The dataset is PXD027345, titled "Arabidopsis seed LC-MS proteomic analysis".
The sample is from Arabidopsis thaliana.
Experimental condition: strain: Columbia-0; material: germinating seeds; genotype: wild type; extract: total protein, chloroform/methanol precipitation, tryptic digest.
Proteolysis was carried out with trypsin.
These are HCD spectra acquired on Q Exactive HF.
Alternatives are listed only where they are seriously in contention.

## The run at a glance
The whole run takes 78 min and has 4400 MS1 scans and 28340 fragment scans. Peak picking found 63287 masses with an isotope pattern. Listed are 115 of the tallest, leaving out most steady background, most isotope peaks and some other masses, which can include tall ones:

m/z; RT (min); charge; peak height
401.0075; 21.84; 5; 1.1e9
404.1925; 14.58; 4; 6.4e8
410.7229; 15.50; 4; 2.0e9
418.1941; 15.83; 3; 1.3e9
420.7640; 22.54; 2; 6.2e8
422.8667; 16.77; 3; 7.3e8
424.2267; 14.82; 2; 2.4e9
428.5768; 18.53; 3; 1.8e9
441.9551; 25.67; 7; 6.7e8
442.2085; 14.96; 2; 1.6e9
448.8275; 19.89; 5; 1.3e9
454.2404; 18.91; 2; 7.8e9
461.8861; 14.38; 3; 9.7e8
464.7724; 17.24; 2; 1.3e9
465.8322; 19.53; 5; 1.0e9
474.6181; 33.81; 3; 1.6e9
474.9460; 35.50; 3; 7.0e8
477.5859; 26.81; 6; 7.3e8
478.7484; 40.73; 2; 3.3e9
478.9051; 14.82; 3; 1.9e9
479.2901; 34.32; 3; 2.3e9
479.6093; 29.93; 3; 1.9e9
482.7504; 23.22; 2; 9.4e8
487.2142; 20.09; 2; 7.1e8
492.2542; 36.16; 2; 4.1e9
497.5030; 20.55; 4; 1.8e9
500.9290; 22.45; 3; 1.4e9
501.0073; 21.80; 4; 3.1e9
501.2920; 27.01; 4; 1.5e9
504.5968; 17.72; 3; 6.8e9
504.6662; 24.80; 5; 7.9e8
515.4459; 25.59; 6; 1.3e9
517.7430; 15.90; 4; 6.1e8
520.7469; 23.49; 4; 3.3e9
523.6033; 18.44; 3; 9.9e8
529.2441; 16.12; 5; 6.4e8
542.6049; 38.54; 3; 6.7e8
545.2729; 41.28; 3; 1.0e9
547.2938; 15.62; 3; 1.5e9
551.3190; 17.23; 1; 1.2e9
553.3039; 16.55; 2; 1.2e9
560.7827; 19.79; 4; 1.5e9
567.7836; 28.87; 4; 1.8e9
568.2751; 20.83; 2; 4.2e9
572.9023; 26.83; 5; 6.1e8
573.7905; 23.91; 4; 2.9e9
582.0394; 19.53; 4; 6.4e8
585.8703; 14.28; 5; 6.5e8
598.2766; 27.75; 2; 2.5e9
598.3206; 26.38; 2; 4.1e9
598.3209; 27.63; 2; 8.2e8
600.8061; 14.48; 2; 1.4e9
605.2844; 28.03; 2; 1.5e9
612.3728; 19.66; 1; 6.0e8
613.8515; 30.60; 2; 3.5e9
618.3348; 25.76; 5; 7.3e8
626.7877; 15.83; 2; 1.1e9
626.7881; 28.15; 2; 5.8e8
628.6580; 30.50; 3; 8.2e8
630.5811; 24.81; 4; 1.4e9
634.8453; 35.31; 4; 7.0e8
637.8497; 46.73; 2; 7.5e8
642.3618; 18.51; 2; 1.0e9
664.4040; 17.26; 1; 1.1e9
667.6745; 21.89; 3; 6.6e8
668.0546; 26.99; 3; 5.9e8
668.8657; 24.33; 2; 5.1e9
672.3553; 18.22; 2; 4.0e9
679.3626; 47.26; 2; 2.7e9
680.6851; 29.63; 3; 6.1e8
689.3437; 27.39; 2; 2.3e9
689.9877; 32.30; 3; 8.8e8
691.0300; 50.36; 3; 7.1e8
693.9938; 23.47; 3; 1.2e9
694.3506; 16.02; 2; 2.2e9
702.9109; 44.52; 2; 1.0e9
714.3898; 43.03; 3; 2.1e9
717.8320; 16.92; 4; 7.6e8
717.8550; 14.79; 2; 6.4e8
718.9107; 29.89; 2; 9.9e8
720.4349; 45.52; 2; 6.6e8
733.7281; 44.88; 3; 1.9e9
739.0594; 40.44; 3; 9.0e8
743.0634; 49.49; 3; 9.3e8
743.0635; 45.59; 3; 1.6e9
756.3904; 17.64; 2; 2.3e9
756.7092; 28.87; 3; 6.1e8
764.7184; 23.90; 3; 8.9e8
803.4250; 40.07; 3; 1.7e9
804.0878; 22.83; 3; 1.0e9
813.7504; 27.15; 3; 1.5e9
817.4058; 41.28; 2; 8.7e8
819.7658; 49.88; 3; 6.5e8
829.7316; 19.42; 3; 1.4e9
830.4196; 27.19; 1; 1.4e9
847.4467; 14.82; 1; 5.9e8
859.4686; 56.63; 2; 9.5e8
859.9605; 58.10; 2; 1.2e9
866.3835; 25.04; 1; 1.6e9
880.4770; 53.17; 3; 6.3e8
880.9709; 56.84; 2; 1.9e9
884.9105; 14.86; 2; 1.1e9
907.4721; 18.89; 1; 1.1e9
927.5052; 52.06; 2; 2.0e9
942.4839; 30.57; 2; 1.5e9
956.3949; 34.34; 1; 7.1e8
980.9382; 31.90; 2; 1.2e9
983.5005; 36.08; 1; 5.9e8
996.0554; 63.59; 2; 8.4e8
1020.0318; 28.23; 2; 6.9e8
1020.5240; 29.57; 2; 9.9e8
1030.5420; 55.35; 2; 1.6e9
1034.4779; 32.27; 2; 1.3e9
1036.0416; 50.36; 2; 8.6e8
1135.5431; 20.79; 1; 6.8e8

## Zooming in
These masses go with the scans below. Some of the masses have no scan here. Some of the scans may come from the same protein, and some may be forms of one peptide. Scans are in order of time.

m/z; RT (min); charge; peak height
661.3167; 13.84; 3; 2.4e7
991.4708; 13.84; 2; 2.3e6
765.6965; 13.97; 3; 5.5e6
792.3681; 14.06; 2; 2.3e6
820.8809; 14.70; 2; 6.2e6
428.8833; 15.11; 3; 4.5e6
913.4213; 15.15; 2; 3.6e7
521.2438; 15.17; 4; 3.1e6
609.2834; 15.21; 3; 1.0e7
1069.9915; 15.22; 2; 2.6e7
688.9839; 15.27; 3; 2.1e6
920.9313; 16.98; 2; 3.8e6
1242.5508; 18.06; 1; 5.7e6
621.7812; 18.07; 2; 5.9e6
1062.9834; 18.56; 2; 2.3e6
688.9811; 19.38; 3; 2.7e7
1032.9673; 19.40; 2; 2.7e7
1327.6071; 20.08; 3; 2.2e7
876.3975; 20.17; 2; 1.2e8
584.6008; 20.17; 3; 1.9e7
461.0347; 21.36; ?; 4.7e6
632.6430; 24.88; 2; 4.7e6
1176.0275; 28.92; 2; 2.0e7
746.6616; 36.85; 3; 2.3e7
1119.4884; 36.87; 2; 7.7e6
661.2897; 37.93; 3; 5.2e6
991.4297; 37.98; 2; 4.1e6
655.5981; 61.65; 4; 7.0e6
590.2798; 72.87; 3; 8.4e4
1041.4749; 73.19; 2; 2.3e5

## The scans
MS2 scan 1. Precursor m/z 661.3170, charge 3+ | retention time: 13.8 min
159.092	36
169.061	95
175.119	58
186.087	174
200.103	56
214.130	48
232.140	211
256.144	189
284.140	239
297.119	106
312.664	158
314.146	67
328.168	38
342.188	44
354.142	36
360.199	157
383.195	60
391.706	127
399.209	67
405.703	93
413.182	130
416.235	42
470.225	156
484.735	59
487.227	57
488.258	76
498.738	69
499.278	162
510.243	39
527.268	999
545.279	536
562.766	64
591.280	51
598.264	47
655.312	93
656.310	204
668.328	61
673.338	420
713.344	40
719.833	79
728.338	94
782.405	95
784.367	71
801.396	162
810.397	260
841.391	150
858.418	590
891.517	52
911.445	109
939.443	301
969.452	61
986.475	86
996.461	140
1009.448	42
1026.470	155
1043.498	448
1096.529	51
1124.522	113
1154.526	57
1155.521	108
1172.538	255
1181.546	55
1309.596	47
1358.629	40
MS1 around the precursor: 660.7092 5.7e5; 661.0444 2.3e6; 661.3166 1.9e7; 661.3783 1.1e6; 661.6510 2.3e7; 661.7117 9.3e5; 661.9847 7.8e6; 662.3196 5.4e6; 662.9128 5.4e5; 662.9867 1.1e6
Peak annotations:
- y1 +R, 175.119
- y2 +G, 232.140
- y3 +Q, 360.199
- y4 +Q, 488.258
- y5 +G, 545.279
- y6 +Q, 673.338
- y7 +Q, 801.396
- y8 +G, 858.418
- y9 +Q, 986.475
- y10 +G, 1043.498
- y11 +E, 1172.538
- y12 +W, 1358.629
- y13^2 +P, 728.338
- b2 +GR, 214.130
- b3 +Q, 342.188
- b4 +G, 399.209
- b5 +Q, 527.268
- b6^2 +P, 312.664
- b7 +W, 810.397
- b7^2, 405.703
- b8 +E, 939.443
- b8^2, 470.225
- b9 +G, 996.461
- b9^2, 498.738
- b10 +Q, 1124.522
- b10^2, 562.766
- b11 +G, 1181.546
- b11^2, 591.280
- b12 +Q, 1309.596
- y6-NH3, 656.310
- y7-NH3, 784.367
- y8-NH3, 841.391
- y9-NH3, 969.452
- y10-NH3, 1026.470
- y11-H2O, 1154.526
- y11-NH3, 1155.521
- y13-NH3^2, 719.833
- b5-NH3, 510.243
- a7, 782.405
- a8, 911.445
- a10, 1096.529
- int(QG), 186.087
- int(PW-CO), 256.144
- int(PW), 284.140
- int(QGQ), 314.146
- int(PWE), 413.182
- int(PWEGQ), 598.264
- imm W, 159.092
Peptide: GRQGQPWEGQGQQGQQGR
Est. probability: 0.99
Other possibilities: n/a
Protein: 12S seed storage protein CRC (CRC, Q96318)

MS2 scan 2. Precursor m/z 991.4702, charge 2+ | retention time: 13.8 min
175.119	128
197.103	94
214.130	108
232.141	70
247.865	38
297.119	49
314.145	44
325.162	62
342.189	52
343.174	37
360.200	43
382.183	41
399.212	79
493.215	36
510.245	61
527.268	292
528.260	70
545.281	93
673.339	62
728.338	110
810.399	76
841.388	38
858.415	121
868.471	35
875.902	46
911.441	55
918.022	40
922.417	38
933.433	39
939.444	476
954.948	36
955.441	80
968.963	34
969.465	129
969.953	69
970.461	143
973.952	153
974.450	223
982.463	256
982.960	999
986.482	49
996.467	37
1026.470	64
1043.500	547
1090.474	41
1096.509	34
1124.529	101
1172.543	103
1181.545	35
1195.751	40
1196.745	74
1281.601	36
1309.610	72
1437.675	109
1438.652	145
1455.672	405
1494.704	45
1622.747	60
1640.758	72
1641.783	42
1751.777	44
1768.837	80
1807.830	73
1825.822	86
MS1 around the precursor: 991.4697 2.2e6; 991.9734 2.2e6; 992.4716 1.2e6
Same neutral mass as scan 1, at another charge and at about the same time. Recurring here: that scan's y3, y5, y6, y8, y9, y10, y11 and y13^2.
Peak annotations:
- y1 +R, 175.119
- y2 +G, 232.141
- y3 +Q, 360.200
- y5 +GQ, 545.281
- y6 +Q, 673.339
- y8 +GQ, 858.415
- y9 +Q, 986.482
- y10 +G, 1043.500
- y11 +E, 1172.543
- y13 +PW, 1455.672
- y13^2, 728.338
- y15 +GQ, 1640.758
- y16 +Q, 1768.837
- b2 +GR, 214.130
- b3 +Q, 342.189
- b4 +G, 399.212
- b5 +Q, 527.268
- b7 +PW, 810.399
- b8 +E, 939.444
- b9 +G, 996.467
- b10 +Q, 1124.529
- b11 +G, 1181.545
- b12 +Q, 1309.610
- b13 +Q, 1437.675
- b14 +G, 1494.704
- b15 +Q, 1622.747
- b16^2 +Q, 875.902
- b17 +G, 1807.830
- y3-NH3, 343.174
- y5-NH3, 528.260
- y8-NH3, 841.388
- y9-NH3, 969.465
- y10-NH3, 1026.470
- y13-NH3, 1438.652
- y16-NH3, 1751.777
- b2-NH3, 197.103
- b3-NH3, 325.162
- b4-NH3, 382.183
- b5-NH3, 510.245
- b8-NH3, 922.417
- prec-H2O^2, 982.463
- prec-NH3^2, 982.960
- int(QGQ), 314.145
- y9-NH3 isotope, 970.461
Peptide: GRQGQPWEGQGQQGQQGR
Est. probability: 0.99
Other possibilities: n/a
Protein: 12S seed storage protein CRC (CRC, Q96318)

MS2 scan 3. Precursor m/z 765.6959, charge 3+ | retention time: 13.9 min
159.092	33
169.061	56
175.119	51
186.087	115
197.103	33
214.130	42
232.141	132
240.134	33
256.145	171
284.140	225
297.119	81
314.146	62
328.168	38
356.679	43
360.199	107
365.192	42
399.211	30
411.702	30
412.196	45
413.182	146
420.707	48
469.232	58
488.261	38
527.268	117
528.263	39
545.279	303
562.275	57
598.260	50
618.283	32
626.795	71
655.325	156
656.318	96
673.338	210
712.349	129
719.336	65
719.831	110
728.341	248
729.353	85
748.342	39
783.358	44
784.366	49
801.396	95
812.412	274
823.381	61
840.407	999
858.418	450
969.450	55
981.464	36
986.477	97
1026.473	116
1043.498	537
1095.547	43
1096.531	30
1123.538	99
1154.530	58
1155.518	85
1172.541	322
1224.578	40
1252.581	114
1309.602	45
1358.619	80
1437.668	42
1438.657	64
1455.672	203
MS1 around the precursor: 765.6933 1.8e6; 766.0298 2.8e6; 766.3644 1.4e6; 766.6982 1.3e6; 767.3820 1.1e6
Relative to scan 1, this peptide measures about 313.14 Da heavier. The peaks in common include scan 1's y6, y7, y8, y9, y10, y11, y12 and y13^2. Shifted by that mass, divided by the ion's charge: that scan's b2 to 527.268 (b5 here), b3 to 655.325 (b6 here), b4 to 712.349 (b7 here), b5 to 840.407 (b8 here), b6^2 to 469.232 (b9^2 here).
Peak annotations:
- y1 +R, 175.119
- y2 +G, 232.141
- y3 +Q, 360.199
- y4 +Q, 488.261
- y5 +G, 545.279
- y6 +Q, 673.338
- y7 +Q, 801.396
- y8 +G, 858.418
- y9 +Q, 986.477
- y10 +G, 1043.498
- y11 +E, 1172.541
- y12 +W, 1358.619
- y13 +P, 1455.672
- y13^2, 728.341
- b2 +GQ, 186.087
- b3 +Q, 314.146
- b5 +GR, 527.268
- b6 +Q, 655.325
- b6^2, 328.168
- b7 +G, 712.349
- b7^2, 356.679
- b8 +Q, 840.407
- b8^2, 420.707
- b9^2 +P, 469.232
- b10 +W, 1123.538
- b10^2, 562.275
- b11 +E, 1252.581
- b11^2, 626.795
- b12 +G, 1309.602
- b13 +Q, 1437.668
- b13^2, 719.336
- y2-H2O, 214.130
- y7-NH3, 784.366
- y9-NH3, 969.450
- y10-NH3, 1026.473
- y11-H2O, 1154.530
- y11-NH3, 1155.518
- y13-NH3, 1438.657
- y13-NH3^2, 719.831
- y14-H2O^2, 783.358
- b2-NH3, 169.061
- b3-NH3, 297.119
- b8-NH3, 823.381
- b8-H2O^2, 411.702
- b8-NH3^2, 412.196
- b11-NH3^2, 618.283
- a8, 812.412
- a10, 1095.547
- int(PW-CO), 256.145
- int(PW), 284.140
- int(GRQG), 399.211
- int(PWE), 413.182
- int(PWEGQ), 598.260
- imm W, 159.092
Peptide: GQQGRQGQPWEGQGQQGQQGR
Est. probability: 0.99
Other possibilities: n/a
Protein: 12S seed storage protein CRC (CRC, Q96318)

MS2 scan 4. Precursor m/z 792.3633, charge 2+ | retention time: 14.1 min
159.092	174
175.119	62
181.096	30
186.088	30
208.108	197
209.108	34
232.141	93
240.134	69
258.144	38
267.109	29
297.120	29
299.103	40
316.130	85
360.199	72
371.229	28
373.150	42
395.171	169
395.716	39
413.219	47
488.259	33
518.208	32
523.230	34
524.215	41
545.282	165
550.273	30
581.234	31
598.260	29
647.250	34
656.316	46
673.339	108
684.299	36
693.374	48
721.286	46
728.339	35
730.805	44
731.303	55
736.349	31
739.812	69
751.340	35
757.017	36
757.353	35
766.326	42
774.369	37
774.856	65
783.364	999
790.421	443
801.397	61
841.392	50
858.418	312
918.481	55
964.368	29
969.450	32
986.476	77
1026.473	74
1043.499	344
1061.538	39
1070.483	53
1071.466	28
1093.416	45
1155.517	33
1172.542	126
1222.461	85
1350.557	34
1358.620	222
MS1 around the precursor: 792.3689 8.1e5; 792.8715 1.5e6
Compared with scan 2, the neutral mass is about 398.21 Da lighter. Shared peaks include scan 2's y3, y5, y6, y8, y9, y10, y11 and y13^2. Shifted by that mass: scan 2's b9 to 598.260 (b5 here).
Peak annotations:
- y1 +R, 175.119
- y2 +G, 232.141
- y3 +Q, 360.199
- y4 +Q, 488.259
- y5 +G, 545.282
- y6 +Q, 673.339
- y7 +Q, 801.397
- y8 +G, 858.418
- y9 +Q, 986.476
- y10 +G, 1043.499
- y11 +E, 1172.542
- y12 +W, 1358.620
- y13^2 +P, 728.339
- b5, 598.260
- y6-NH3, 656.316
- y8-NH3, 841.392
- y9-NH3, 969.450
- y10-NH3, 1026.473
- y11-NH3, 1155.517
- b2-H2O, 208.108
- b3-NH3, 395.171
- b4-H2O, 523.230
- b4-NH3, 524.215
- b5-NH3, 581.234
- prec-H2O^2, 783.364
- int(GQ), 186.088
- int(WE), 316.130
- int(WEG), 373.150
- imm W, 159.092
Peptide: QPWEGQGQQGQQGR
Est. probability: 0.90
Other possibilities: n/a
Protein: 12S seed storage protein CRC (CRC, Q96318)

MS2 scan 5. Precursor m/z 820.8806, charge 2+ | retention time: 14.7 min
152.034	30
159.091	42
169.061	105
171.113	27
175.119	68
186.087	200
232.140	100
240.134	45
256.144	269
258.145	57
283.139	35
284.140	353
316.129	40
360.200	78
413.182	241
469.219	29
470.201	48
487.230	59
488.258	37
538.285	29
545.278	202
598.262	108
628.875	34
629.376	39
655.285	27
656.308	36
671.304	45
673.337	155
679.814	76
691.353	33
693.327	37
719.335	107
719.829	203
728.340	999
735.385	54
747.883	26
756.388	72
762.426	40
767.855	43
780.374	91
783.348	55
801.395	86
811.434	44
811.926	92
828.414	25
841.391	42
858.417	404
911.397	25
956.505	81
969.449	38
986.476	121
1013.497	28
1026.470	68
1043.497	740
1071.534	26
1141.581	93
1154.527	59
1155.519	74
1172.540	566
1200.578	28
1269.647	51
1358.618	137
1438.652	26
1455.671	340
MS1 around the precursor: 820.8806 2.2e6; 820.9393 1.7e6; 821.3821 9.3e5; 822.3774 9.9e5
Compared with scan 4, the neutral mass is about 57.03 Da heavier. Recurring here: that scan's y6, y7, y8, y9, y10, y11, y12 and y13^2. Moved by the same mass: scan 4's b5 to 655.285 (b6 here).
Peak annotations:
- y1 +R, 175.119
- y2 +G, 232.140
- y3 +Q, 360.200
- y4 +Q, 488.258
- y5 +G, 545.278
- y6 +Q, 673.337
- y7 +Q, 801.395
- y8 +G, 858.417
- y9 +Q, 986.476
- y10 +G, 1043.497
- y11 +E, 1172.540
- y12 +W, 1358.618
- y12^2, 679.814
- y13 +P, 1455.671
- y13^2, 728.340
- b2 +GQ, 186.087
- b3 +P, 283.139
- b4 +W, 469.219
- b5 +E, 598.262
- b6 +G, 655.285
- b7 +Q, 783.348
- y6-NH3, 656.308
- y8-NH3, 841.391
- y9-NH3, 969.449
- y10-NH3, 1026.470
- y11-H2O, 1154.527
- y11-NH3, 1155.519
- y12-NH3^2, 671.304
- y13-NH3, 1438.652
- y13-H2O^2, 719.335
- y13-NH3^2, 719.829
- b2-NH3, 169.061
- int(PW-CO), 256.144
- int(PW), 284.140
- int(WE), 316.129
- int(PWE), 413.182
- int(PWEG), 470.201
- imm W, 159.091
Peptide: GQPWEGQGQQGQQGR
Est. probability: 0.99
Other possibilities: n/a
Protein: 12S seed storage protein CRC (CRC, Q96318)

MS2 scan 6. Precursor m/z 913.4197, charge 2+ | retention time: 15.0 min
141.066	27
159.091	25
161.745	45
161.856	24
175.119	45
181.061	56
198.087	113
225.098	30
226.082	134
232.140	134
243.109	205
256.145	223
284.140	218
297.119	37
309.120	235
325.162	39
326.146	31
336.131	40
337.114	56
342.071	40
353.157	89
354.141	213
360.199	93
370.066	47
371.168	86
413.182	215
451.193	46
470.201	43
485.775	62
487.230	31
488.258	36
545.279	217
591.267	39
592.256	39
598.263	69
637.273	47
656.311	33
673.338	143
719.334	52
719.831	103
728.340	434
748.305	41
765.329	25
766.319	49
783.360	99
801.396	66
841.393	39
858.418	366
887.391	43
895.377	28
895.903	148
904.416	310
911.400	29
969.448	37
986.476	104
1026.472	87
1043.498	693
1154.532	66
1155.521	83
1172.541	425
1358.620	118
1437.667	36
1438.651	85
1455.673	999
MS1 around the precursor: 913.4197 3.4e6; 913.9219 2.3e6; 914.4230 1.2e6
Peak annotations: nothing assigned
Peptide: unidentified

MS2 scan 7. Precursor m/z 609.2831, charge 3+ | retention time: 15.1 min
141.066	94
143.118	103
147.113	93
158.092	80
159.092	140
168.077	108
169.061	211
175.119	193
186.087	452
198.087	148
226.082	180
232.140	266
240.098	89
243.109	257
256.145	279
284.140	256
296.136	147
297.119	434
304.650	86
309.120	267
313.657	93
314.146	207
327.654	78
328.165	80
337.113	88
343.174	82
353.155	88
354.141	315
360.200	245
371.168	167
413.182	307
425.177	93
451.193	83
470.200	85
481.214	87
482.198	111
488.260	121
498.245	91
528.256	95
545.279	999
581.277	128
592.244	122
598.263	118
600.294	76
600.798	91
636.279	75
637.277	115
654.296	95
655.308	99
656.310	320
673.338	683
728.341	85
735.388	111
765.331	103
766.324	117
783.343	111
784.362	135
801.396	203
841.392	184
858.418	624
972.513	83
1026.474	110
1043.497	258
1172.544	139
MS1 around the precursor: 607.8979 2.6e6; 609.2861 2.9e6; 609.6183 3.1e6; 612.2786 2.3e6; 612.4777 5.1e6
Against scan 2, the neutral mass is about 156.10 Da lighter. Shared peaks include that scan's y2, y3, y5, y6, y8, y10, y11 and y13^2. Shifted by that mass: scan 2's b3 to 186.087 (b1 here), b4 to 243.109 (b2 here), b5 to 371.168 (b3 here), b7 to 654.296 (b5 here), b8 to 783.343 (b6 here).
Peak annotations:
- y1 +R, 175.119
- y2 +G, 232.140
- y3 +Q, 360.200
- y4 +Q, 488.260
- y5 +G, 545.279
- y6 +Q, 673.338
- y7 +Q, 801.396
- y8 +G, 858.418
- y10 +GQ, 1043.497
- y11 +E, 1172.544
- y13^2 +PW, 728.341
- b1 +(cam)-Q, 186.087
- b2 +G, 243.109
- b3 +Q, 371.168
- b5 +PW, 654.296
- b6 +E, 783.343
- y5-NH3, 528.256
- y6-NH3, 656.310
- y8-NH3, 841.392
- y10-NH3, 1026.474
- b2-NH3, 226.082
- b3-H2O, 353.155
- b3-NH3, 354.141
- b4-NH3, 451.193
- b5-NH3, 637.277
- b6-H2O, 765.331
- a1, 158.092
- a3, 343.174
- int(PW-CO), 256.145
- int(PW), 284.140
- int(QGQ), 314.146
- int(PWE), 413.182
- int(PWEG), 470.200
- int(PWEGQ), 598.263
- imm W, 159.092
Peptide: (cam)-QGQPWEGQGQQGQQGR
Est. probability: 0.50
Other possibilities: n/a
Protein: 12S seed storage protein CRC (CRC, Q96318), if the peptide is right

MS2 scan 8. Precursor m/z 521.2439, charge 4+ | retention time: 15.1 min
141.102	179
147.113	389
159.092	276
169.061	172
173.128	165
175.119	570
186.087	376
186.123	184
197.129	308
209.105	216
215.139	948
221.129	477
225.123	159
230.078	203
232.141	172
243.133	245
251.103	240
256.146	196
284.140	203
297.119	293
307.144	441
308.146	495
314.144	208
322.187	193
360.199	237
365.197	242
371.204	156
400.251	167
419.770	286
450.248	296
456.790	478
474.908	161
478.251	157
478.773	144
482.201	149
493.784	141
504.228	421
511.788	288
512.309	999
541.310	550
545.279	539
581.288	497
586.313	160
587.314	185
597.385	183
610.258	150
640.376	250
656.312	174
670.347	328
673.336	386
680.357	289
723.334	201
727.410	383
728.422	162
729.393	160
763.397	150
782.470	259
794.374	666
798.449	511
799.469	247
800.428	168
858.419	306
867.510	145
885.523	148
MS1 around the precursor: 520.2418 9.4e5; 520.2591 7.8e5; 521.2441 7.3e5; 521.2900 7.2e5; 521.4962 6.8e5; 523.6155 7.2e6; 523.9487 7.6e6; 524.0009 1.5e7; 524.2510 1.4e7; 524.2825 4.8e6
Against scan 5, this peptide measures about 441.20 Da heavier. Recurring here: scan 5's y1, y2, y3, y5, y6 and y8.
Peak annotations:
- y1 +R, 175.119
- y2 +G, 232.141
- y3 +Q, 360.199
- y5 +GQ, 545.279
- y6 +Q, 673.336
- y8 +GQ, 858.419
- b2 +QG, 186.087
- b3 +Q, 314.144
- y6-NH3, 656.312
- b2-NH3, 169.061
- b3-NH3, 297.119
- b5-NH3, 482.201
- b6-NH3, 610.258
- imm W, 159.092
Peptide: QGQQGQPWEGQGQQGQQGR
Est. probability: 0.90
Other possibilities: n/a
Protein: 12S seed storage protein CRC (CRC, Q96318)

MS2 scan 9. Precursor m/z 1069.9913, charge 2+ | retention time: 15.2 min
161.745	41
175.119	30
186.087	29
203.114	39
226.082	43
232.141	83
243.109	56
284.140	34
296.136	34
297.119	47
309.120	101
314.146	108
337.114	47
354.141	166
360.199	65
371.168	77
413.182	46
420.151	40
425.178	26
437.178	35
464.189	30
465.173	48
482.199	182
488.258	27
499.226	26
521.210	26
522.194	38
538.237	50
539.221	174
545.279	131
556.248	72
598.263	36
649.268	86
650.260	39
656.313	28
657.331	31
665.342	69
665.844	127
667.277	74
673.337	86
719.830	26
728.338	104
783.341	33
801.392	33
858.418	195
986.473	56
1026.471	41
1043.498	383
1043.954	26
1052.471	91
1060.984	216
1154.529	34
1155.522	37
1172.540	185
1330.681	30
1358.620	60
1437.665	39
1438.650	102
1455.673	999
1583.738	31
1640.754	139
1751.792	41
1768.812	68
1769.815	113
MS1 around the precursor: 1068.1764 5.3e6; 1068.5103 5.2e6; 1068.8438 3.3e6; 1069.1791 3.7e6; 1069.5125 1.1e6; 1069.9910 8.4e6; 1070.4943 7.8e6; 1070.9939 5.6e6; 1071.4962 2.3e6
Compared with scan 8, this peptide measures about 57.02 Da heavier. Shared peaks include that scan's y1, y2, y3, y5, y6 and y8. Moved by the same mass: scan 8's b2 to 243.109, b3 to 371.168.
Peak annotations:
- y1 +R, 175.119
- y2 +G, 232.141
- y3 +Q, 360.199
- y4 +Q, 488.258
- y5 +G, 545.279
- y6 +Q, 673.337
- y7 +Q, 801.392
- y8 +G, 858.418
- y9 +Q, 986.473
- y10 +G, 1043.498
- y11 +E, 1172.540
- y12 +W, 1358.620
- y13 +P, 1455.673
- y13^2, 728.338
- y14 +Q, 1583.738
- y15 +G, 1640.754
- y16 +Q, 1768.812
- b1 +(cam)-Q, 186.087
- b2 +G, 243.109
- b3 +Q, 371.168
- b4 +Q, 499.226
- b5 +G, 556.248
- y6-NH3, 656.313
- y10-NH3, 1026.471
- y11-H2O, 1154.529
- y11-NH3, 1155.522
- y13-H2O, 1437.665
- y13-NH3, 1438.650
- y13-NH3^2, 719.830
- y16-NH3, 1751.792
- b2-NH3, 226.082
- b3-NH3, 354.141
- b4-NH3, 482.199
- b5-H2O, 538.237
- b5-NH3, 539.221
- b6-NH3, 667.277
- prec-H2O^2, 1060.984
- int(PW), 284.140
- int(GQQ), 314.146
- int(PWE), 413.182
- int(PWEGQ), 598.263
- y16 isotope, 1769.815
Peptide: (cam)-QGQQGQPWEGQGQQGQQGR
Est. probability: 0.60
Other possibilities: n/a
Protein: 12S seed storage protein CRC (CRC, Q96318), if the peptide is right

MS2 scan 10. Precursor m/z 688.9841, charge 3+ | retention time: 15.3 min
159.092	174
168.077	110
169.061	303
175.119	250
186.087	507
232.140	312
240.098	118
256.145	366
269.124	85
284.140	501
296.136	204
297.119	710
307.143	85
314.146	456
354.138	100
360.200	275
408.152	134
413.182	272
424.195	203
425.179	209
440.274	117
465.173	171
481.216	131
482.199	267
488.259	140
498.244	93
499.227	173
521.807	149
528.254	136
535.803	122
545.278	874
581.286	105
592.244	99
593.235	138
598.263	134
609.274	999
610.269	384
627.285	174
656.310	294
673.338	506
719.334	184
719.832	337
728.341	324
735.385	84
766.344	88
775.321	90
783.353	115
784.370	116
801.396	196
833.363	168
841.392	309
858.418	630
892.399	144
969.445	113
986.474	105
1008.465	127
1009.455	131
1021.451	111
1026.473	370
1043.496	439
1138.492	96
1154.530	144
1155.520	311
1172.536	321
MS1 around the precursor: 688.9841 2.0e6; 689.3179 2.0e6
Against scan 8, the neutral mass is about 17.02 Da lighter. Shared peaks include that scan's y1, y2, y3, y5, y6 and y8. Moved by the same mass: that scan's b3 to 297.119.
Peak annotations:
- y1 +R, 175.119
- y2 +G, 232.140
- y3 +Q, 360.200
- y4 +Q, 488.259
- y5 +G, 545.278
- y6 +Q, 673.338
- y7 +Q, 801.396
- y8 +G, 858.418
- y9 +Q, 986.474
- y10 +G, 1043.496
- y11 +E, 1172.536
- y13^2 +PW, 728.341
- b2 +(pyro)-QG, 169.061
- b3 +Q, 297.119
- b4 +Q, 425.179
- b5 +G, 482.199
- y5-NH3, 528.254
- y6-NH3, 656.310
- y7-NH3, 784.370
- y8-NH3, 841.392
- y9-NH3, 969.445
- y10-NH3, 1026.473
- y11-H2O, 1154.530
- y11-NH3, 1155.520
- y13-H2O^2, 719.334
- y13-NH3^2, 719.832
- b4-NH3, 408.152
- b5-NH3, 465.173
- b6-H2O, 592.244
- b6-NH3, 593.235
- a3, 269.124
- int(GQ), 186.087
- int(PW-CO), 256.145
- int(PW), 284.140
- int(GQQ), 314.146
- int(PWE), 413.182
- int(PWEGQ), 598.263
- imm W, 159.092
Peptide: (pyro)-QGQQGQPWEGQGQQGQQGR
Est. probability: 0.99
Other possibilities: n/a
Protein: 12S seed storage protein CRC (CRC, Q96318)

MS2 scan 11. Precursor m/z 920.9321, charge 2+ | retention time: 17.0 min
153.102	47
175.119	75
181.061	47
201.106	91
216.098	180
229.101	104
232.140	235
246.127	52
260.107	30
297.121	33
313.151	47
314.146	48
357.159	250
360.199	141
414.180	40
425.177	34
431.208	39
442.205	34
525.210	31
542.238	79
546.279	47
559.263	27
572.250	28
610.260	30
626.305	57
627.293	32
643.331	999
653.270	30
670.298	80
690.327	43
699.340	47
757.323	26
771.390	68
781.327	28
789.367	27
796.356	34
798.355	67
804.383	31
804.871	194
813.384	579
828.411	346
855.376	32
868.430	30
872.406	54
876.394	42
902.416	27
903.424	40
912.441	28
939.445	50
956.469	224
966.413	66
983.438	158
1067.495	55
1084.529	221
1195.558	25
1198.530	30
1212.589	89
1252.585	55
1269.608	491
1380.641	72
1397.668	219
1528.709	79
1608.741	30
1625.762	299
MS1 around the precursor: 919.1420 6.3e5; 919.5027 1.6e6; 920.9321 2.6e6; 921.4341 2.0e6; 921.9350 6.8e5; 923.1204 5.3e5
Peak annotations:
- y1 +R, 175.119
- y2 +G, 232.140
- y3 +Q, 360.199
- y4 +W, 546.279
- y5 +P, 643.331
- y6 +Q, 771.390
- y7 +G, 828.411
- y8 +Q, 956.469
- y9 +Q, 1084.529
- y10 +Q, 1212.589
- y11 +G, 1269.608
- y12 +Q, 1397.668
- y12^2, 699.340
- y13 +M, 1528.709
- y14 +P, 1625.762
- y14^2, 813.384
- b2 +SQ, 216.098
- b3 +P, 313.151
- b5 +MQ, 572.250
- b7 +GQ, 757.323
- b11, 1198.530
- y5-NH3, 626.305
- y8-NH3, 939.445
- y9-NH3, 1067.495
- y10-NH3, 1195.558
- y11-NH3, 1252.585
- y12-NH3, 1380.641
- y14-NH3, 1608.741
- y14-NH3^2, 804.871
- int(PM-CO), 201.106
- int(PM), 229.101
- int(MQ), 260.107
- int(QGQ), 314.146
- int(QPM), 357.159
- int(PMQG), 414.180
- int(QGQQ), 442.205
- int(PMQGQ), 542.238
- int(PMQGQQ), 670.298
Peptide: SQPMQGQQQGQPWQGR
Est. probability: 0.99
Other possibilities: n/a
Protein: 12S seed storage protein CRC (CRC, Q96318)

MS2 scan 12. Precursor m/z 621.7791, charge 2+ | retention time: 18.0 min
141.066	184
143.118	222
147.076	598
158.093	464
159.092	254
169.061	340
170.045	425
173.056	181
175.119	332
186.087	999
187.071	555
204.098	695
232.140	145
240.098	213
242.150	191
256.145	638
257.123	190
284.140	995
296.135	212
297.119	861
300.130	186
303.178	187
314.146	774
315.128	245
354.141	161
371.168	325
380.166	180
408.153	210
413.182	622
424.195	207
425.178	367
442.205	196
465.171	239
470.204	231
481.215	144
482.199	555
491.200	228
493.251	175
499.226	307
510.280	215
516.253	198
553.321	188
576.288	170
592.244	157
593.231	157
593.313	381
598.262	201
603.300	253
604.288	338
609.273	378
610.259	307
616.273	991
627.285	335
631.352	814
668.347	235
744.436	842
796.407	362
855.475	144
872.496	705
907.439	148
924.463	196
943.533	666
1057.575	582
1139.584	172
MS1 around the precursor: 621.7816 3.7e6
Peak annotations:
- y1 +Q, 147.076
- y2 +G, 204.098
- y5 +PWE, 616.273
- b2 +QG, 186.087
- b3 +Q, 314.146
- b4 +Q, 442.205
- b5 +G, 499.226
- b6 +Q, 627.285
- y2-NH3, 187.071
- y3-H2O, 315.128
- y5-H2O, 598.262
- b2-NH3, 169.061
- b3-H2O, 296.135
- b3-NH3, 297.119
- b4-H2O, 424.195
- b4-NH3, 425.178
- b5-H2O, 481.215
- b5-NH3, 482.199
- b6-H2O, 609.273
- b6-NH3, 610.259
- a2, 158.093
- int(PW-CO), 256.145
- int(QQ), 257.123
- int(PW), 284.140
- int(GQQG), 371.168
- int(PWE), 413.182
- int(PWEG), 470.204
- imm W, 159.092
Peptide: QGQQGQPWEGQ
Est. probability: 0.99
Other possibilities: n/a
Protein: 12S seed storage protein CRC (CRC, Q96318)

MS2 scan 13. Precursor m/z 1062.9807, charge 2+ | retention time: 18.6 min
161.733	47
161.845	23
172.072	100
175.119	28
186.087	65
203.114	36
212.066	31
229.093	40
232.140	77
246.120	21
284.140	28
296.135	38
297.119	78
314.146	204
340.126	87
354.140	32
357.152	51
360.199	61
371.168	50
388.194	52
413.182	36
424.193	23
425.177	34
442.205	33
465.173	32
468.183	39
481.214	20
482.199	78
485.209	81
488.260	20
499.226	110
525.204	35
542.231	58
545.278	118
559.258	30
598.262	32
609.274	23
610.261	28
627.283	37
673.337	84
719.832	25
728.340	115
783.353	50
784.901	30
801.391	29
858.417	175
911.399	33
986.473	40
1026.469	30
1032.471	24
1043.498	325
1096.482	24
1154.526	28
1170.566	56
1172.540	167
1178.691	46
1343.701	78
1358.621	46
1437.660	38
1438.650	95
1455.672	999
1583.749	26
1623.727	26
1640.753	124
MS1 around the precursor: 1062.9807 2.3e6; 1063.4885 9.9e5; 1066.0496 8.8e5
Against scan 8, this peptide measures about 43.00 Da heavier. Shared peaks include scan 8's y1, y2, y3, y5, y6 and y8. Shifted by that mass: that scan's b2 to 229.093, b3 to 357.152.
Peak annotations:
- y1 +R, 175.119
- y2 +G, 232.140
- y3 +Q, 360.199
- y4 +Q, 488.260
- y5 +G, 545.278
- y6 +Q, 673.337
- y7 +Q, 801.391
- y8 +G, 858.417
- y9 +Q, 986.473
- y10 +G, 1043.498
- y11 +E, 1172.540
- y12 +W, 1358.621
- y13 +P, 1455.672
- y13^2, 728.340
- y15 +GQ, 1640.753
- b1 +(carb)-Q, 172.072
- b2 +G, 229.093
- b3 +Q, 357.152
- b4 +Q, 485.209
- b5 +G, 542.231
- y10-NH3, 1026.469
- y11-H2O, 1154.526
- y13-H2O, 1437.660
- y13-NH3, 1438.650
- y13-NH3^2, 719.832
- y15-NH3, 1623.727
- b2-NH3, 212.066
- b3-NH3, 340.126
- b4-NH3, 468.183
- b5-NH3, 525.204
- int(GQ), 186.087
- int(PW), 284.140
- int(GQQ), 314.146
- int(GQQG), 371.168
- int(PWE), 413.182
- int(QQGQ), 442.205
- int(PWEGQ), 598.262
Peptide: (carb)-QGQQGQPWEGQGQQGQQGR
Est. probability: 0.85
Other possibilities: n/a
Protein: 12S seed storage protein CRC (CRC, Q96318)

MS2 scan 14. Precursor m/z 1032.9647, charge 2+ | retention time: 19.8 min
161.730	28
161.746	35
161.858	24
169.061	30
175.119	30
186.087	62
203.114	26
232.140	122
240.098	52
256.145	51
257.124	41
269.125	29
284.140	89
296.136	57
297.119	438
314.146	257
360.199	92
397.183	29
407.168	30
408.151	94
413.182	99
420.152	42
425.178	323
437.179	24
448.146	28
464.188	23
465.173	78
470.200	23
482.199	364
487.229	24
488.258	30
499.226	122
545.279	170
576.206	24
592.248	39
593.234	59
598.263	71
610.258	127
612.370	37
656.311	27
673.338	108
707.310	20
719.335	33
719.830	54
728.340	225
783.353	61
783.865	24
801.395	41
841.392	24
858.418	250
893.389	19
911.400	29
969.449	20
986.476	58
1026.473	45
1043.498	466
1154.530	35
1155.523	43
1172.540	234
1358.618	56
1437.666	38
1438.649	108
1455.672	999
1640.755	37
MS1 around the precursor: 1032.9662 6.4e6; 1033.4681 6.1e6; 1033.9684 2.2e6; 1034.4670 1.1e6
Same neutral mass as scan 10, in a different charge state, but 5 min later. Shared peaks include that scan's y5, y6, y7, y8, y9, y10, y11 and y13^2.
Peak annotations:
- y1 +R, 175.119
- y2 +G, 232.140
- y3 +Q, 360.199
- y4 +Q, 488.258
- y5 +G, 545.279
- y6 +Q, 673.338
- y7 +Q, 801.395
- y8 +G, 858.418
- y9 +Q, 986.476
- y10 +G, 1043.498
- y11 +E, 1172.540
- y12 +W, 1358.618
- y13 +P, 1455.672
- y13^2, 728.340
- y15 +GQ, 1640.755
- b2 +(pyro)-QG, 169.061
- b3 +Q, 297.119
- b4 +Q, 425.178
- b5 +G, 482.199
- b6 +Q, 610.258
- b7 +P, 707.310
- b8 +W, 893.389
- y6-NH3, 656.311
- y8-NH3, 841.392
- y9-NH3, 969.449
- y10-NH3, 1026.473
- y11-H2O, 1154.530
- y11-NH3, 1155.523
- y13-H2O, 1437.666
- y13-NH3, 1438.649
- y13-H2O^2, 719.335
- y13-NH3^2, 719.830
- b4-H2O, 407.168
- b4-NH3, 408.151
- b5-H2O, 464.188
- b5-NH3, 465.173
- b6-H2O, 592.248
- b6-NH3, 593.234
- a3, 269.125
- a4, 397.183
- int(GQ), 186.087
- int(PW-CO), 256.145
- int(QQ), 257.124
- int(PW), 284.140
- int(GQQ), 314.146
- int(PWE), 413.182
- int(PWEG), 470.200
- int(PWEGQ), 598.263
Peptide: (pyro)-QGQQGQPWEGQGQQGQQGR
Est. probability: 0.99
Other possibilities: n/a
Protein: 12S seed storage protein CRC (CRC, Q96318)

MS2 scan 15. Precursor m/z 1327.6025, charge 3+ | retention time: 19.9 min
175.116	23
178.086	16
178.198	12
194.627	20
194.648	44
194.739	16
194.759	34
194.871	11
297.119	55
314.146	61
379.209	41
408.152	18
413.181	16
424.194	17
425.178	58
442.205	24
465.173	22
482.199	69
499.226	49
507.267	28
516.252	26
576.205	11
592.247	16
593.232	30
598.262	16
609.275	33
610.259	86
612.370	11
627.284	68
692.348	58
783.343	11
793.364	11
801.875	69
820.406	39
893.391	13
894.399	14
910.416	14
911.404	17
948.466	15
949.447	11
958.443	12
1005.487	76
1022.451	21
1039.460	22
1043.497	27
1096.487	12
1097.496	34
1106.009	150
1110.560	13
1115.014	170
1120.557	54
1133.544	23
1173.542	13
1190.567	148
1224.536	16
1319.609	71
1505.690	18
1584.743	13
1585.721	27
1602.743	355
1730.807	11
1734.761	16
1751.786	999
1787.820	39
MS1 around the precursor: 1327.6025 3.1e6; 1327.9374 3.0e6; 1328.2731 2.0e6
Peak annotations:
- y1 +R, 175.116
- y3 +GF, 379.209
- y4 +Q, 507.267
- y6 +GQ, 692.348
- y7 +Q, 820.406
- y8 +Q, 948.466
- y9 +G, 1005.487
- y10 +Q, 1133.544
- y11 +G, 1190.567
- y12 +E, 1319.609
- y13 +W, 1505.690
- y14 +P, 1602.743
- y14^2, 801.875
- y15 +Q, 1730.807
- y16 +G, 1787.820
- y17^2 +Q, 958.443
- y20^2 +QGQ, 1115.014
- b3 +QGQ, 314.146
- b7, 783.343
- b8 +Q, 911.404
- b10 +GQ, 1096.487
- b11 +Q, 1224.536
- b20^2, 1097.496
- y11-NH3, 1173.542
- y14-H2O, 1584.743
- y14-NH3, 1585.721
- y14-NH3^2, 793.364
- y17-H2O^2, 949.447
- y20-H2O^2, 1106.009
- b3-NH3, 297.119
- b8-H2O, 893.391
- b16-H2O, 1734.761
- int(PWE), 413.181
- int(QGQQ), 442.205
- int(PWEGQ), 598.262
- b8-H2O isotope, 894.399
Peptide: QGQPWEGQGQQGQQ(deam)GR(cit)QGQQGQPWEGQGQQGQQGFR
Est. probability: 0.70
Other possibilities: QGQPWEGQGQQGQQGR(cit)QGQ(deam)QGQPWEGQGQQGQQGFR - 0.25
The peaks do not settle the modification site.
Protein: 12S seed storage protein CRC (CRC, Q96318)

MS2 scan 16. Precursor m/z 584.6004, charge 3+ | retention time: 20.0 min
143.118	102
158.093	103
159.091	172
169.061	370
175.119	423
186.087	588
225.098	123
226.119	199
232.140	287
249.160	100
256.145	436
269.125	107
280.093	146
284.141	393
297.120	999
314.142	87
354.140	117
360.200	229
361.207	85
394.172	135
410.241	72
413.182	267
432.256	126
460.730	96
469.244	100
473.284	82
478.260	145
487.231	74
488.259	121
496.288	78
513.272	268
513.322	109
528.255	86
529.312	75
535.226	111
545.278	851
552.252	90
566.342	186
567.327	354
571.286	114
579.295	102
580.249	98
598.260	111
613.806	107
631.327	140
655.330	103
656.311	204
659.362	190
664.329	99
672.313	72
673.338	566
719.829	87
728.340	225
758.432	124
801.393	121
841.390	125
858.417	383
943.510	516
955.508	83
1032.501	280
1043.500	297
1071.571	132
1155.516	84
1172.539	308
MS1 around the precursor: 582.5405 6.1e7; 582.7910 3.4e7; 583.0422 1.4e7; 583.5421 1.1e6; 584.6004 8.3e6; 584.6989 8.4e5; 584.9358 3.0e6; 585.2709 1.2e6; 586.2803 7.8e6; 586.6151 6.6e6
Relative to scan 14, the neutral mass is about 313.14 Da lighter. Recurring here: scan 14's y4, y5, y6, y7, y8, y10, y11 and y13^2. Shifted by that mass: scan 14's b7 to 394.172 (b4 here), b8 to 580.249 (b5 here).
Peak annotations:
- y1 +R, 175.119
- y2 +G, 232.140
- y3 +Q, 360.200
- y4 +Q, 488.259
- y5 +G, 545.278
- y6 +Q, 673.338
- y7 +Q, 801.393
- y8 +G, 858.417
- y10 +GQ, 1043.500
- y11 +E, 1172.539
- y13^2 +PW, 728.340
- b2 +(pyro)-QG, 169.061
- b3 +Q, 297.120
- b4 +P, 394.172
- b5 +W, 580.249
- y1-NH3, 158.093
- y5-NH3, 528.255
- y6-NH3, 656.311
- y8-NH3, 841.390
- y11-NH3, 1155.516
- y13-NH3^2, 719.829
- b3-NH3, 280.093
- a3, 269.125
- int(GQ), 186.087
- int(QP), 226.119
- int(PW-CO), 256.145
- int(PW), 284.141
- int(PWE), 413.182
- int(PWEGQ), 598.260
- imm W, 159.091
Peptide: (pyro)-QGQPWEGQGQQGQQGR
Est. probability: 0.99
Other possibilities: n/a
Protein: 12S seed storage protein CRC (CRC, Q96318)

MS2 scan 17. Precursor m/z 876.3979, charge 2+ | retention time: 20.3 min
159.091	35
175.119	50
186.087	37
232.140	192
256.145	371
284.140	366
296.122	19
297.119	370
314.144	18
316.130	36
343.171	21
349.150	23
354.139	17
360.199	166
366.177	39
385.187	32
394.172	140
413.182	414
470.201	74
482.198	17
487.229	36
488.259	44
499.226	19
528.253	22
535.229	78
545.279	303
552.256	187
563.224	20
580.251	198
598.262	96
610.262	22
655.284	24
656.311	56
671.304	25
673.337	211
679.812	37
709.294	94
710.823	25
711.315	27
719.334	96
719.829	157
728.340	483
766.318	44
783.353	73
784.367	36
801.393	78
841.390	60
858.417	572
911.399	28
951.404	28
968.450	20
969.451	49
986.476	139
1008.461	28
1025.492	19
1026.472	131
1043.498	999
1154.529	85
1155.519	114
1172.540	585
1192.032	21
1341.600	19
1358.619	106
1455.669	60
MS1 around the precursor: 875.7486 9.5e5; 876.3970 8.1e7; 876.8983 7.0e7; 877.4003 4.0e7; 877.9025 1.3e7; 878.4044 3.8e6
The same neutral mass as scan 16, at another charge and at about the same time. Shared peaks include that scan's y4, y5, y6, y7, y8, y10, y11 and y13^2.
Peak annotations:
- y1 +R, 175.119
- y2 +G, 232.140
- y3 +Q, 360.199
- y4 +Q, 488.259
- y5 +G, 545.279
- y6 +Q, 673.337
- y7 +Q, 801.393
- y8 +G, 858.417
- y9 +Q, 986.476
- y10 +G, 1043.498
- y11 +E, 1172.540
- y12 +W, 1358.619
- y12^2, 679.812
- y13 +P, 1455.669
- y13^2, 728.340
- b3 +(pyro)-QGQ, 297.119
- b4 +P, 394.172
- b5 +W, 580.251
- b6 +E, 709.294
- b7 +G, 766.318
- b9 +QG, 951.404
- y3-NH3, 343.171
- y5-NH3, 528.253
- y6-NH3, 656.311
- y7-NH3, 784.367
- y8-NH3, 841.390
- y9-NH3, 969.451
- y10-NH3, 1026.472
- y11-H2O, 1154.529
- y11-NH3, 1155.519
- y12-NH3, 1341.600
- y12-NH3^2, 671.304
- y13-H2O^2, 719.334
- y13-NH3^2, 719.829
- b5-NH3, 563.224
- a4, 366.177
- a5, 552.256
- int(GQ), 186.087
- int(PW-CO), 256.145
- int(PW), 284.140
- int(QGQ), 314.144
- int(WE), 316.130
- int(PWE), 413.182
- int(PWEG), 470.201
- int(PWEGQ), 598.262
- int(PWEGQG), 655.284
- imm W, 159.091
Peptide: (pyro)-QGQPWEGQGQQGQQGR
Est. probability: 0.99
Other possibilities: n/a
Protein: 12S seed storage protein CRC (CRC, Q96318)

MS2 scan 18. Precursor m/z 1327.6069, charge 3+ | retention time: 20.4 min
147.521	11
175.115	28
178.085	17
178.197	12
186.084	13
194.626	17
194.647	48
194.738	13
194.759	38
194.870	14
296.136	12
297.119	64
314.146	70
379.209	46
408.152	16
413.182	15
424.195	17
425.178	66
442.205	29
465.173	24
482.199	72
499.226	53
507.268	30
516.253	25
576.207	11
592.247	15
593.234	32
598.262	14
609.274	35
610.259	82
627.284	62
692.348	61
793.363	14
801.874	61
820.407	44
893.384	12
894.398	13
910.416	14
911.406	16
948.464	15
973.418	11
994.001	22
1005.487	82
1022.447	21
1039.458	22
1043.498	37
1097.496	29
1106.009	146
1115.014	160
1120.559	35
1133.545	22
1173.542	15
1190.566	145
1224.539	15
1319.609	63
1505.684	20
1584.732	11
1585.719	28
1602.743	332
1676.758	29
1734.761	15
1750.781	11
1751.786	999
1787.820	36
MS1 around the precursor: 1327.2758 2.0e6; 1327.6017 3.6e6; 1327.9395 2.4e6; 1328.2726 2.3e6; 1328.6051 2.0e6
Peak annotations:
- y3 +GFR, 379.209
- y4 +Q, 507.268
- y6 +GQ, 692.348
- y7 +Q, 820.407
- y8 +Q, 948.464
- y9 +G, 1005.487
- y10 +Q, 1133.545
- y11 +G, 1190.566
- y12 +E, 1319.609
- y13 +W, 1505.684
- y14 +P, 1602.743
- y14^2, 801.874
- y16 +GQ, 1787.820
- b3 +QGQ, 314.146
- b8, 911.406
- b11 +GQQ, 1224.539
- b16, 1751.786
- b20^2, 1097.496
- y11-NH3, 1173.542
- y14-H2O, 1584.732
- y14-NH3, 1585.719
- y14-NH3^2, 793.363
- b3-H2O, 296.136
- b3-NH3, 297.119
- b8-H2O, 893.384
- b16-NH3, 1734.761
- int(PWE), 413.182
- int(QGQQ), 442.205
- int(PWEGQ), 598.262
Peptide: QGQPWEGQGQQGQQGR(cit)Q(deam)GQQGQPWEGQGQQGQQGFR
Est. probability: 0.30
Other possibilities: QGQPWEGQGQQGQQGR(cit)QGQ(deam)QGQPWEGQGQQGQQGFR - 0.30; QGQPWEGQGQQGQQGRQ(deam)GQQGQPWEGQGQQGQQGFR picked at isotope +1 - 0.15; QGQPWEGQGQQGQQGRQGQ(deam)QGQPWEGQGQQGQQGFR picked at isotope +1 - 0.15
Protein: 12S seed storage protein CRC (CRC, Q96318)

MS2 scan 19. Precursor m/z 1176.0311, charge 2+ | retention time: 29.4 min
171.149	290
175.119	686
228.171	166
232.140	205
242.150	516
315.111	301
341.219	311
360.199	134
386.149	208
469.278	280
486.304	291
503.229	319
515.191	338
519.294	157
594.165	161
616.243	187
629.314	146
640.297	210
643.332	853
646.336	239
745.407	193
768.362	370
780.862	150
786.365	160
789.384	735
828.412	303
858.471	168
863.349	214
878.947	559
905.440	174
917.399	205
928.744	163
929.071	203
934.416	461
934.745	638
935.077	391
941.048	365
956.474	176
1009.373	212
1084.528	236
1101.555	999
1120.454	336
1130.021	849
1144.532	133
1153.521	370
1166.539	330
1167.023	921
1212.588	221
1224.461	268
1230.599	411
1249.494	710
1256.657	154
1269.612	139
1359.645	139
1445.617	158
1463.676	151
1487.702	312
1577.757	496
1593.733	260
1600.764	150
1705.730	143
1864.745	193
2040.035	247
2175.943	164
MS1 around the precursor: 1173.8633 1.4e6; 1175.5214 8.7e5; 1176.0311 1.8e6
Against scan 11, this peptide measures about 510.20 Da heavier. Shared peaks include that scan's y2, y3, y5, y7, y8, y9, y10 and y11.
Peak annotations:
- y1 +R, 175.119
- y2 +G, 232.140
- y3 +Q, 360.199
- y5 +PW, 643.332
- y7 +GQ, 828.412
- y8 +Q, 956.474
- y9 +Q, 1084.528
- y10 +Q, 1212.588
- y11 +G, 1269.612
- y14-CH4SO, 1577.757
- b11-H2O, 1249.494
- prec-H2O^2, 1167.023
Peptide: TFMDSQPM(ox)QGQQQGQPWQGR
Est. probability: 0.60
Other possibilities: TFM(ox)DSQPMQGQQQGQPWQGR - 0.30
The peaks do not settle the modification site.
Protein: 12S seed storage protein CRC (CRC, Q96318)

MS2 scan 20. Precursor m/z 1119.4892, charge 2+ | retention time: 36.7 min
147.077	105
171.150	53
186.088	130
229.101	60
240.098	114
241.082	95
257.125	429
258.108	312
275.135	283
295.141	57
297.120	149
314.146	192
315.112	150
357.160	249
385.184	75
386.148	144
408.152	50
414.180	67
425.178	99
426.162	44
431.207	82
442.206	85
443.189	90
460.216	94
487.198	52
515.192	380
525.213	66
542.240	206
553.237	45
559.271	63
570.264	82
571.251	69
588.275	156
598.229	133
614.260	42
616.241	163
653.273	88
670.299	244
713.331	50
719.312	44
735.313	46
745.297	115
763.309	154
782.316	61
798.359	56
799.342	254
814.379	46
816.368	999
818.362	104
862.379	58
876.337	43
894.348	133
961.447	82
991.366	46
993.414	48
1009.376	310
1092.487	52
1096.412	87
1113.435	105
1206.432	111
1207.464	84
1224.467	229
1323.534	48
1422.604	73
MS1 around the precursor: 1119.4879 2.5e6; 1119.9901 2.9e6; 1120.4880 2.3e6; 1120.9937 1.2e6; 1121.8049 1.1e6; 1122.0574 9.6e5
Peak annotations:
- y1 +Q, 147.077
- y2 +Q, 275.135
- y4 +GQ, 460.216
- y5 +Q, 588.275
- y6 +M, 719.312
- y7 +P, 816.368
- b7, 713.331
- b8 +T, 814.379
- b9 +F, 961.447
- b10 +M, 1092.487
- b13 +DSQ, 1422.604
- y2-H2O, 257.125
- y2-NH3, 258.108
- y3-H2O, 385.184
- y4-H2O, 442.206
- y4-NH3, 443.189
- y5-NH3, 571.251
- y7-NH3, 799.342
- a2, 171.150
- int(QGQ), 314.146
- int(PGC(cam)), 315.112
- int(QPM), 357.160
- int(PGC(cam)A), 386.148
- int(VPGC(cam)), 414.180
- int(PGC(cam)AE), 515.192
- int(PMQGQ), 542.240
- int(PGC(cam)AET), 616.241
- int(PMQGQQ), 670.299
Peptide: VVPGC(cam)AETFMDSQPMQGQQQ
Est. probability: 0.99
Other possibilities: n/a
Protein: 12S seed storage protein CRC (CRC, Q96318)

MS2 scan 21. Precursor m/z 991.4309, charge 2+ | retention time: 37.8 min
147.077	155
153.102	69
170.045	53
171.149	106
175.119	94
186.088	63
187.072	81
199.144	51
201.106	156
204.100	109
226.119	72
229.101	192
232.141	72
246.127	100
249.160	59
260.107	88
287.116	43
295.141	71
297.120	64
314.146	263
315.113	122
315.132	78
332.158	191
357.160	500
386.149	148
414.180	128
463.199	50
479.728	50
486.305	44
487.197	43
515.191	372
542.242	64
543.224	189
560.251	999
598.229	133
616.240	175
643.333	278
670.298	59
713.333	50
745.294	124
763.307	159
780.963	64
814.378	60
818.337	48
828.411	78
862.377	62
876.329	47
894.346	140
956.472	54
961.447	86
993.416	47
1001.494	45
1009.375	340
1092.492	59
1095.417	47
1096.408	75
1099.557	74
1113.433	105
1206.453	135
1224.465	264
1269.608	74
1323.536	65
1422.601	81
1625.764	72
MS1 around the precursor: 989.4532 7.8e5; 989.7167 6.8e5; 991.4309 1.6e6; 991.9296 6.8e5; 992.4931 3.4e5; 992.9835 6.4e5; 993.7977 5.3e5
Against scan 20, this peptide measures about 256.12 Da lighter. Recurring here: scan 20's b7, b8, b9, b10, b13 and y1. Shifted by that mass: that scan's y4 to 204.100 (y2 here), y5 to 332.158 (y3 here), y6 to 463.199 (y4 here), y7 to 560.251 (y5 here).
Peak annotations:
- y1 +Q, 147.077
- y2 +G, 204.100
- y3 +Q, 332.158
- y4 +M, 463.199
- y5 +P, 560.251
- b2 +VV, 199.144
- b7, 713.333
- b8 +T, 814.378
- b9 +F, 961.447
- b10 +M, 1092.492
- b13 +DSQ, 1422.601
- y2-H2O, 186.088
- y2-NH3, 187.072
- y3-H2O, 314.146
- y3-NH3, 315.132
- y5-NH3, 543.224
- a2, 171.149
- int(PGC(cam)), 315.113
- int(QPM), 357.160
- int(PGC(cam)A), 386.149
- int(VPGC(cam)), 414.180
- int(PGC(cam)AE), 515.191
- int(PGC(cam)AET), 616.240
Peptide: VVPGC(cam)AETFMDSQPMQGQ
Est. probability: 0.99
Other possibilities: n/a
Protein: 12S seed storage protein CRC (CRC, Q96318)

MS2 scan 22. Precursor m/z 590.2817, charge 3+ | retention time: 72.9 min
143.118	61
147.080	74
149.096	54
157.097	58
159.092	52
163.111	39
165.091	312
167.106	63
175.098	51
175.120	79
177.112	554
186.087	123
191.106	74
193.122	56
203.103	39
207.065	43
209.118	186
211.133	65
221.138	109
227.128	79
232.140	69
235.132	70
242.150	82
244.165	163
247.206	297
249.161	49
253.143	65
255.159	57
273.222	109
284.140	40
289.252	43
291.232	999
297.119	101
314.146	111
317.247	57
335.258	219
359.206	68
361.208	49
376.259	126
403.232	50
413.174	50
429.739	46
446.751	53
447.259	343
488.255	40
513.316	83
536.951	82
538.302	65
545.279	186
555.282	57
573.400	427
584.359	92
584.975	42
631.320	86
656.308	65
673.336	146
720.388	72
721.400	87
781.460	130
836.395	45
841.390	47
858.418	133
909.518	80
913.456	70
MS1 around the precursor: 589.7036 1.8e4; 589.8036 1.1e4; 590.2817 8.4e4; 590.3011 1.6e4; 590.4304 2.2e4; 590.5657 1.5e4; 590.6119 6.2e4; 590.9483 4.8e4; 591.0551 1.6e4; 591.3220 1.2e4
Against scan 17, the neutral mass is about 17.04 Da heavier. Recurring here: scan 17's y1, y2, y4, y5, y6 and y8.
Peak annotations:
- y1 +R, 175.120
- y2 +G, 232.140
- y4 +QQ, 488.255
- y5 +G, 545.279
- y6 +Q, 673.336
- y8 +GQ, 858.418
- b2 +QG, 186.087
- b3 +Q, 314.146
- y6-NH3, 656.308
- y8-NH3, 841.390
- b3-NH3, 297.119
- imm W, 159.092
Peptide: QGQPWEGQGQQGQQGR
Est. probability: 0.90
Other possibilities: n/a
Protein: 12S seed storage protein CRC (CRC, Q96318)

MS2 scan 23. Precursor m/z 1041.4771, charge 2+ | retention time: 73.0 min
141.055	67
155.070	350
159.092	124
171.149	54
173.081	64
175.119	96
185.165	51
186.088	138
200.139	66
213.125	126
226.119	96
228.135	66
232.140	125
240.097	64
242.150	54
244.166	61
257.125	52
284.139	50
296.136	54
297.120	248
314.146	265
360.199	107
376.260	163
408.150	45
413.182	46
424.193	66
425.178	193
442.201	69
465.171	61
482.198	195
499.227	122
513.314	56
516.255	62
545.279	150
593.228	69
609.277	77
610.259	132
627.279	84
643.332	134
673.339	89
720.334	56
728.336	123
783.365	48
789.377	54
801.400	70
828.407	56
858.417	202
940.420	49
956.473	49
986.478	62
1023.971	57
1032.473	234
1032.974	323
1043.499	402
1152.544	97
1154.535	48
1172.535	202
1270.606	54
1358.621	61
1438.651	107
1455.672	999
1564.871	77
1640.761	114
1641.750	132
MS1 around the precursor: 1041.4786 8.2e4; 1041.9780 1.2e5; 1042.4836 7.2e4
Same neutral mass as scan 8, in a different charge state, but 58 min later. Recurring here: scan 8's b2, b3, y1, y2, y3, y5, y6 and y8.
Peak annotations:
- y1 +R, 175.119
- y2 +G, 232.140
- y3 +Q, 360.199
- y5 +GQ, 545.279
- y6 +Q, 673.339
- y7 +Q, 801.400
- y8 +G, 858.417
- y9 +Q, 986.478
- y10 +G, 1043.499
- y11 +E, 1172.535
- y12 +W, 1358.621
- y13 +P, 1455.672
- y13^2, 728.336
- y15 +GQ, 1640.761
- b2 +QG, 186.088
- b3 +Q, 314.146
- b4 +Q, 442.201
- b5 +G, 499.227
- b6 +Q, 627.279
- y11-H2O, 1154.535
- y13-NH3, 1438.651
- y14-H2O^2, 783.365
- y17-NH3^2, 940.420
- b3-H2O, 296.136
- b3-NH3, 297.120
- b4-H2O, 424.193
- b4-NH3, 425.178
- b5-NH3, 482.198
- b6-H2O, 609.277
- b6-NH3, 610.259
- prec-H2O^2, 1032.473
- prec-NH3^2, 1032.974
- int(QP), 226.119
- int(QQ), 257.125
- int(PW), 284.139
- int(PWE), 413.182
- imm W, 159.092
Peptide: QGQQGQPWEGQGQQGQQGR
Est. probability: 0.99
Other possibilities: n/a
Protein: 12S seed storage protein CRC (CRC, Q96318)

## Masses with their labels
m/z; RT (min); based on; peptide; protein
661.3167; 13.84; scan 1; GRQGQPWEGQGQQGQQGR; CRC
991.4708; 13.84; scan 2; GRQGQPWEGQGQQGQQGR; CRC
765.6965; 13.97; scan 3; GQQGRQGQPWEGQGQQGQQGR; CRC
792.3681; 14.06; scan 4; QPWEGQGQQGQQGR; CRC
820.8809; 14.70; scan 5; GQPWEGQGQQGQQGR; CRC
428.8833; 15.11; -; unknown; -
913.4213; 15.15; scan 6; unknown; -
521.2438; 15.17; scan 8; QGQQGQPWEGQGQQGQQGR; CRC
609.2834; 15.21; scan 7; (cam)-QGQPWEGQGQQGQQGR (uncertain); CRC, if the peptide is right
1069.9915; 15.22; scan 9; (cam)-QGQQGQPWEGQGQQGQQGR (uncertain); CRC, if the peptide is right
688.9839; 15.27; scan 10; (pyro)-QGQQGQPWEGQGQQGQQGR; CRC
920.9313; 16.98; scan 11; SQPMQGQQQGQPWQGR; CRC
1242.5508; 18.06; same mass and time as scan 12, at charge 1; QGQQGQPWEGQ; CRC
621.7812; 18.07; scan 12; QGQQGQPWEGQ; CRC
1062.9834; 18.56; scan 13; (carb)-QGQQGQPWEGQGQQGQQGR; CRC
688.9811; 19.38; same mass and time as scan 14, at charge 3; (pyro)-QGQQGQPWEGQGQQGQQGR; CRC
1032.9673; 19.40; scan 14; (pyro)-QGQQGQPWEGQGQQGQQGR; CRC
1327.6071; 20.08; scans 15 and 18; QGQPWEGQGQQGQQ(deam)GR(cit)QGQQGQPWEGQGQQGQQGFR (site uncertain); CRC
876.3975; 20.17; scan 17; (pyro)-QGQPWEGQGQQGQQGR; CRC
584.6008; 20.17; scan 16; (pyro)-QGQPWEGQGQQGQQGR; CRC
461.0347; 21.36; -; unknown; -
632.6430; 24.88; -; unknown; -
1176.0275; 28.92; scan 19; TFMDSQPM(ox)QGQQQGQPWQGR (site uncertain); CRC
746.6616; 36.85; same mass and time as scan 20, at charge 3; VVPGC(cam)AETFMDSQPMQGQQQ; CRC
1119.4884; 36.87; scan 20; VVPGC(cam)AETFMDSQPMQGQQQ; CRC
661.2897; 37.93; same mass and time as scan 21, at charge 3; VVPGC(cam)AETFMDSQPMQGQ; CRC
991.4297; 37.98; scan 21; VVPGC(cam)AETFMDSQPMQGQ; CRC
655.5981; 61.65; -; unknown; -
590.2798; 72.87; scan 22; QGQPWEGQGQQGQQGR; CRC
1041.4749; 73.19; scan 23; QGQQGQPWEGQGQQGQQGR; CRC

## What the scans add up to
- Scans 1, 2, 3, 4, 5, 8, 10, 11, 12, 13, 14, 15, 16, 17, 18, 19, 20, 21, 22 and 23: 12 peptides of 12S seed storage protein CRC (CRC, Q96318). These scans cover residues 109-190 of its 524 residues. Scans 7 and 9 may belong here too.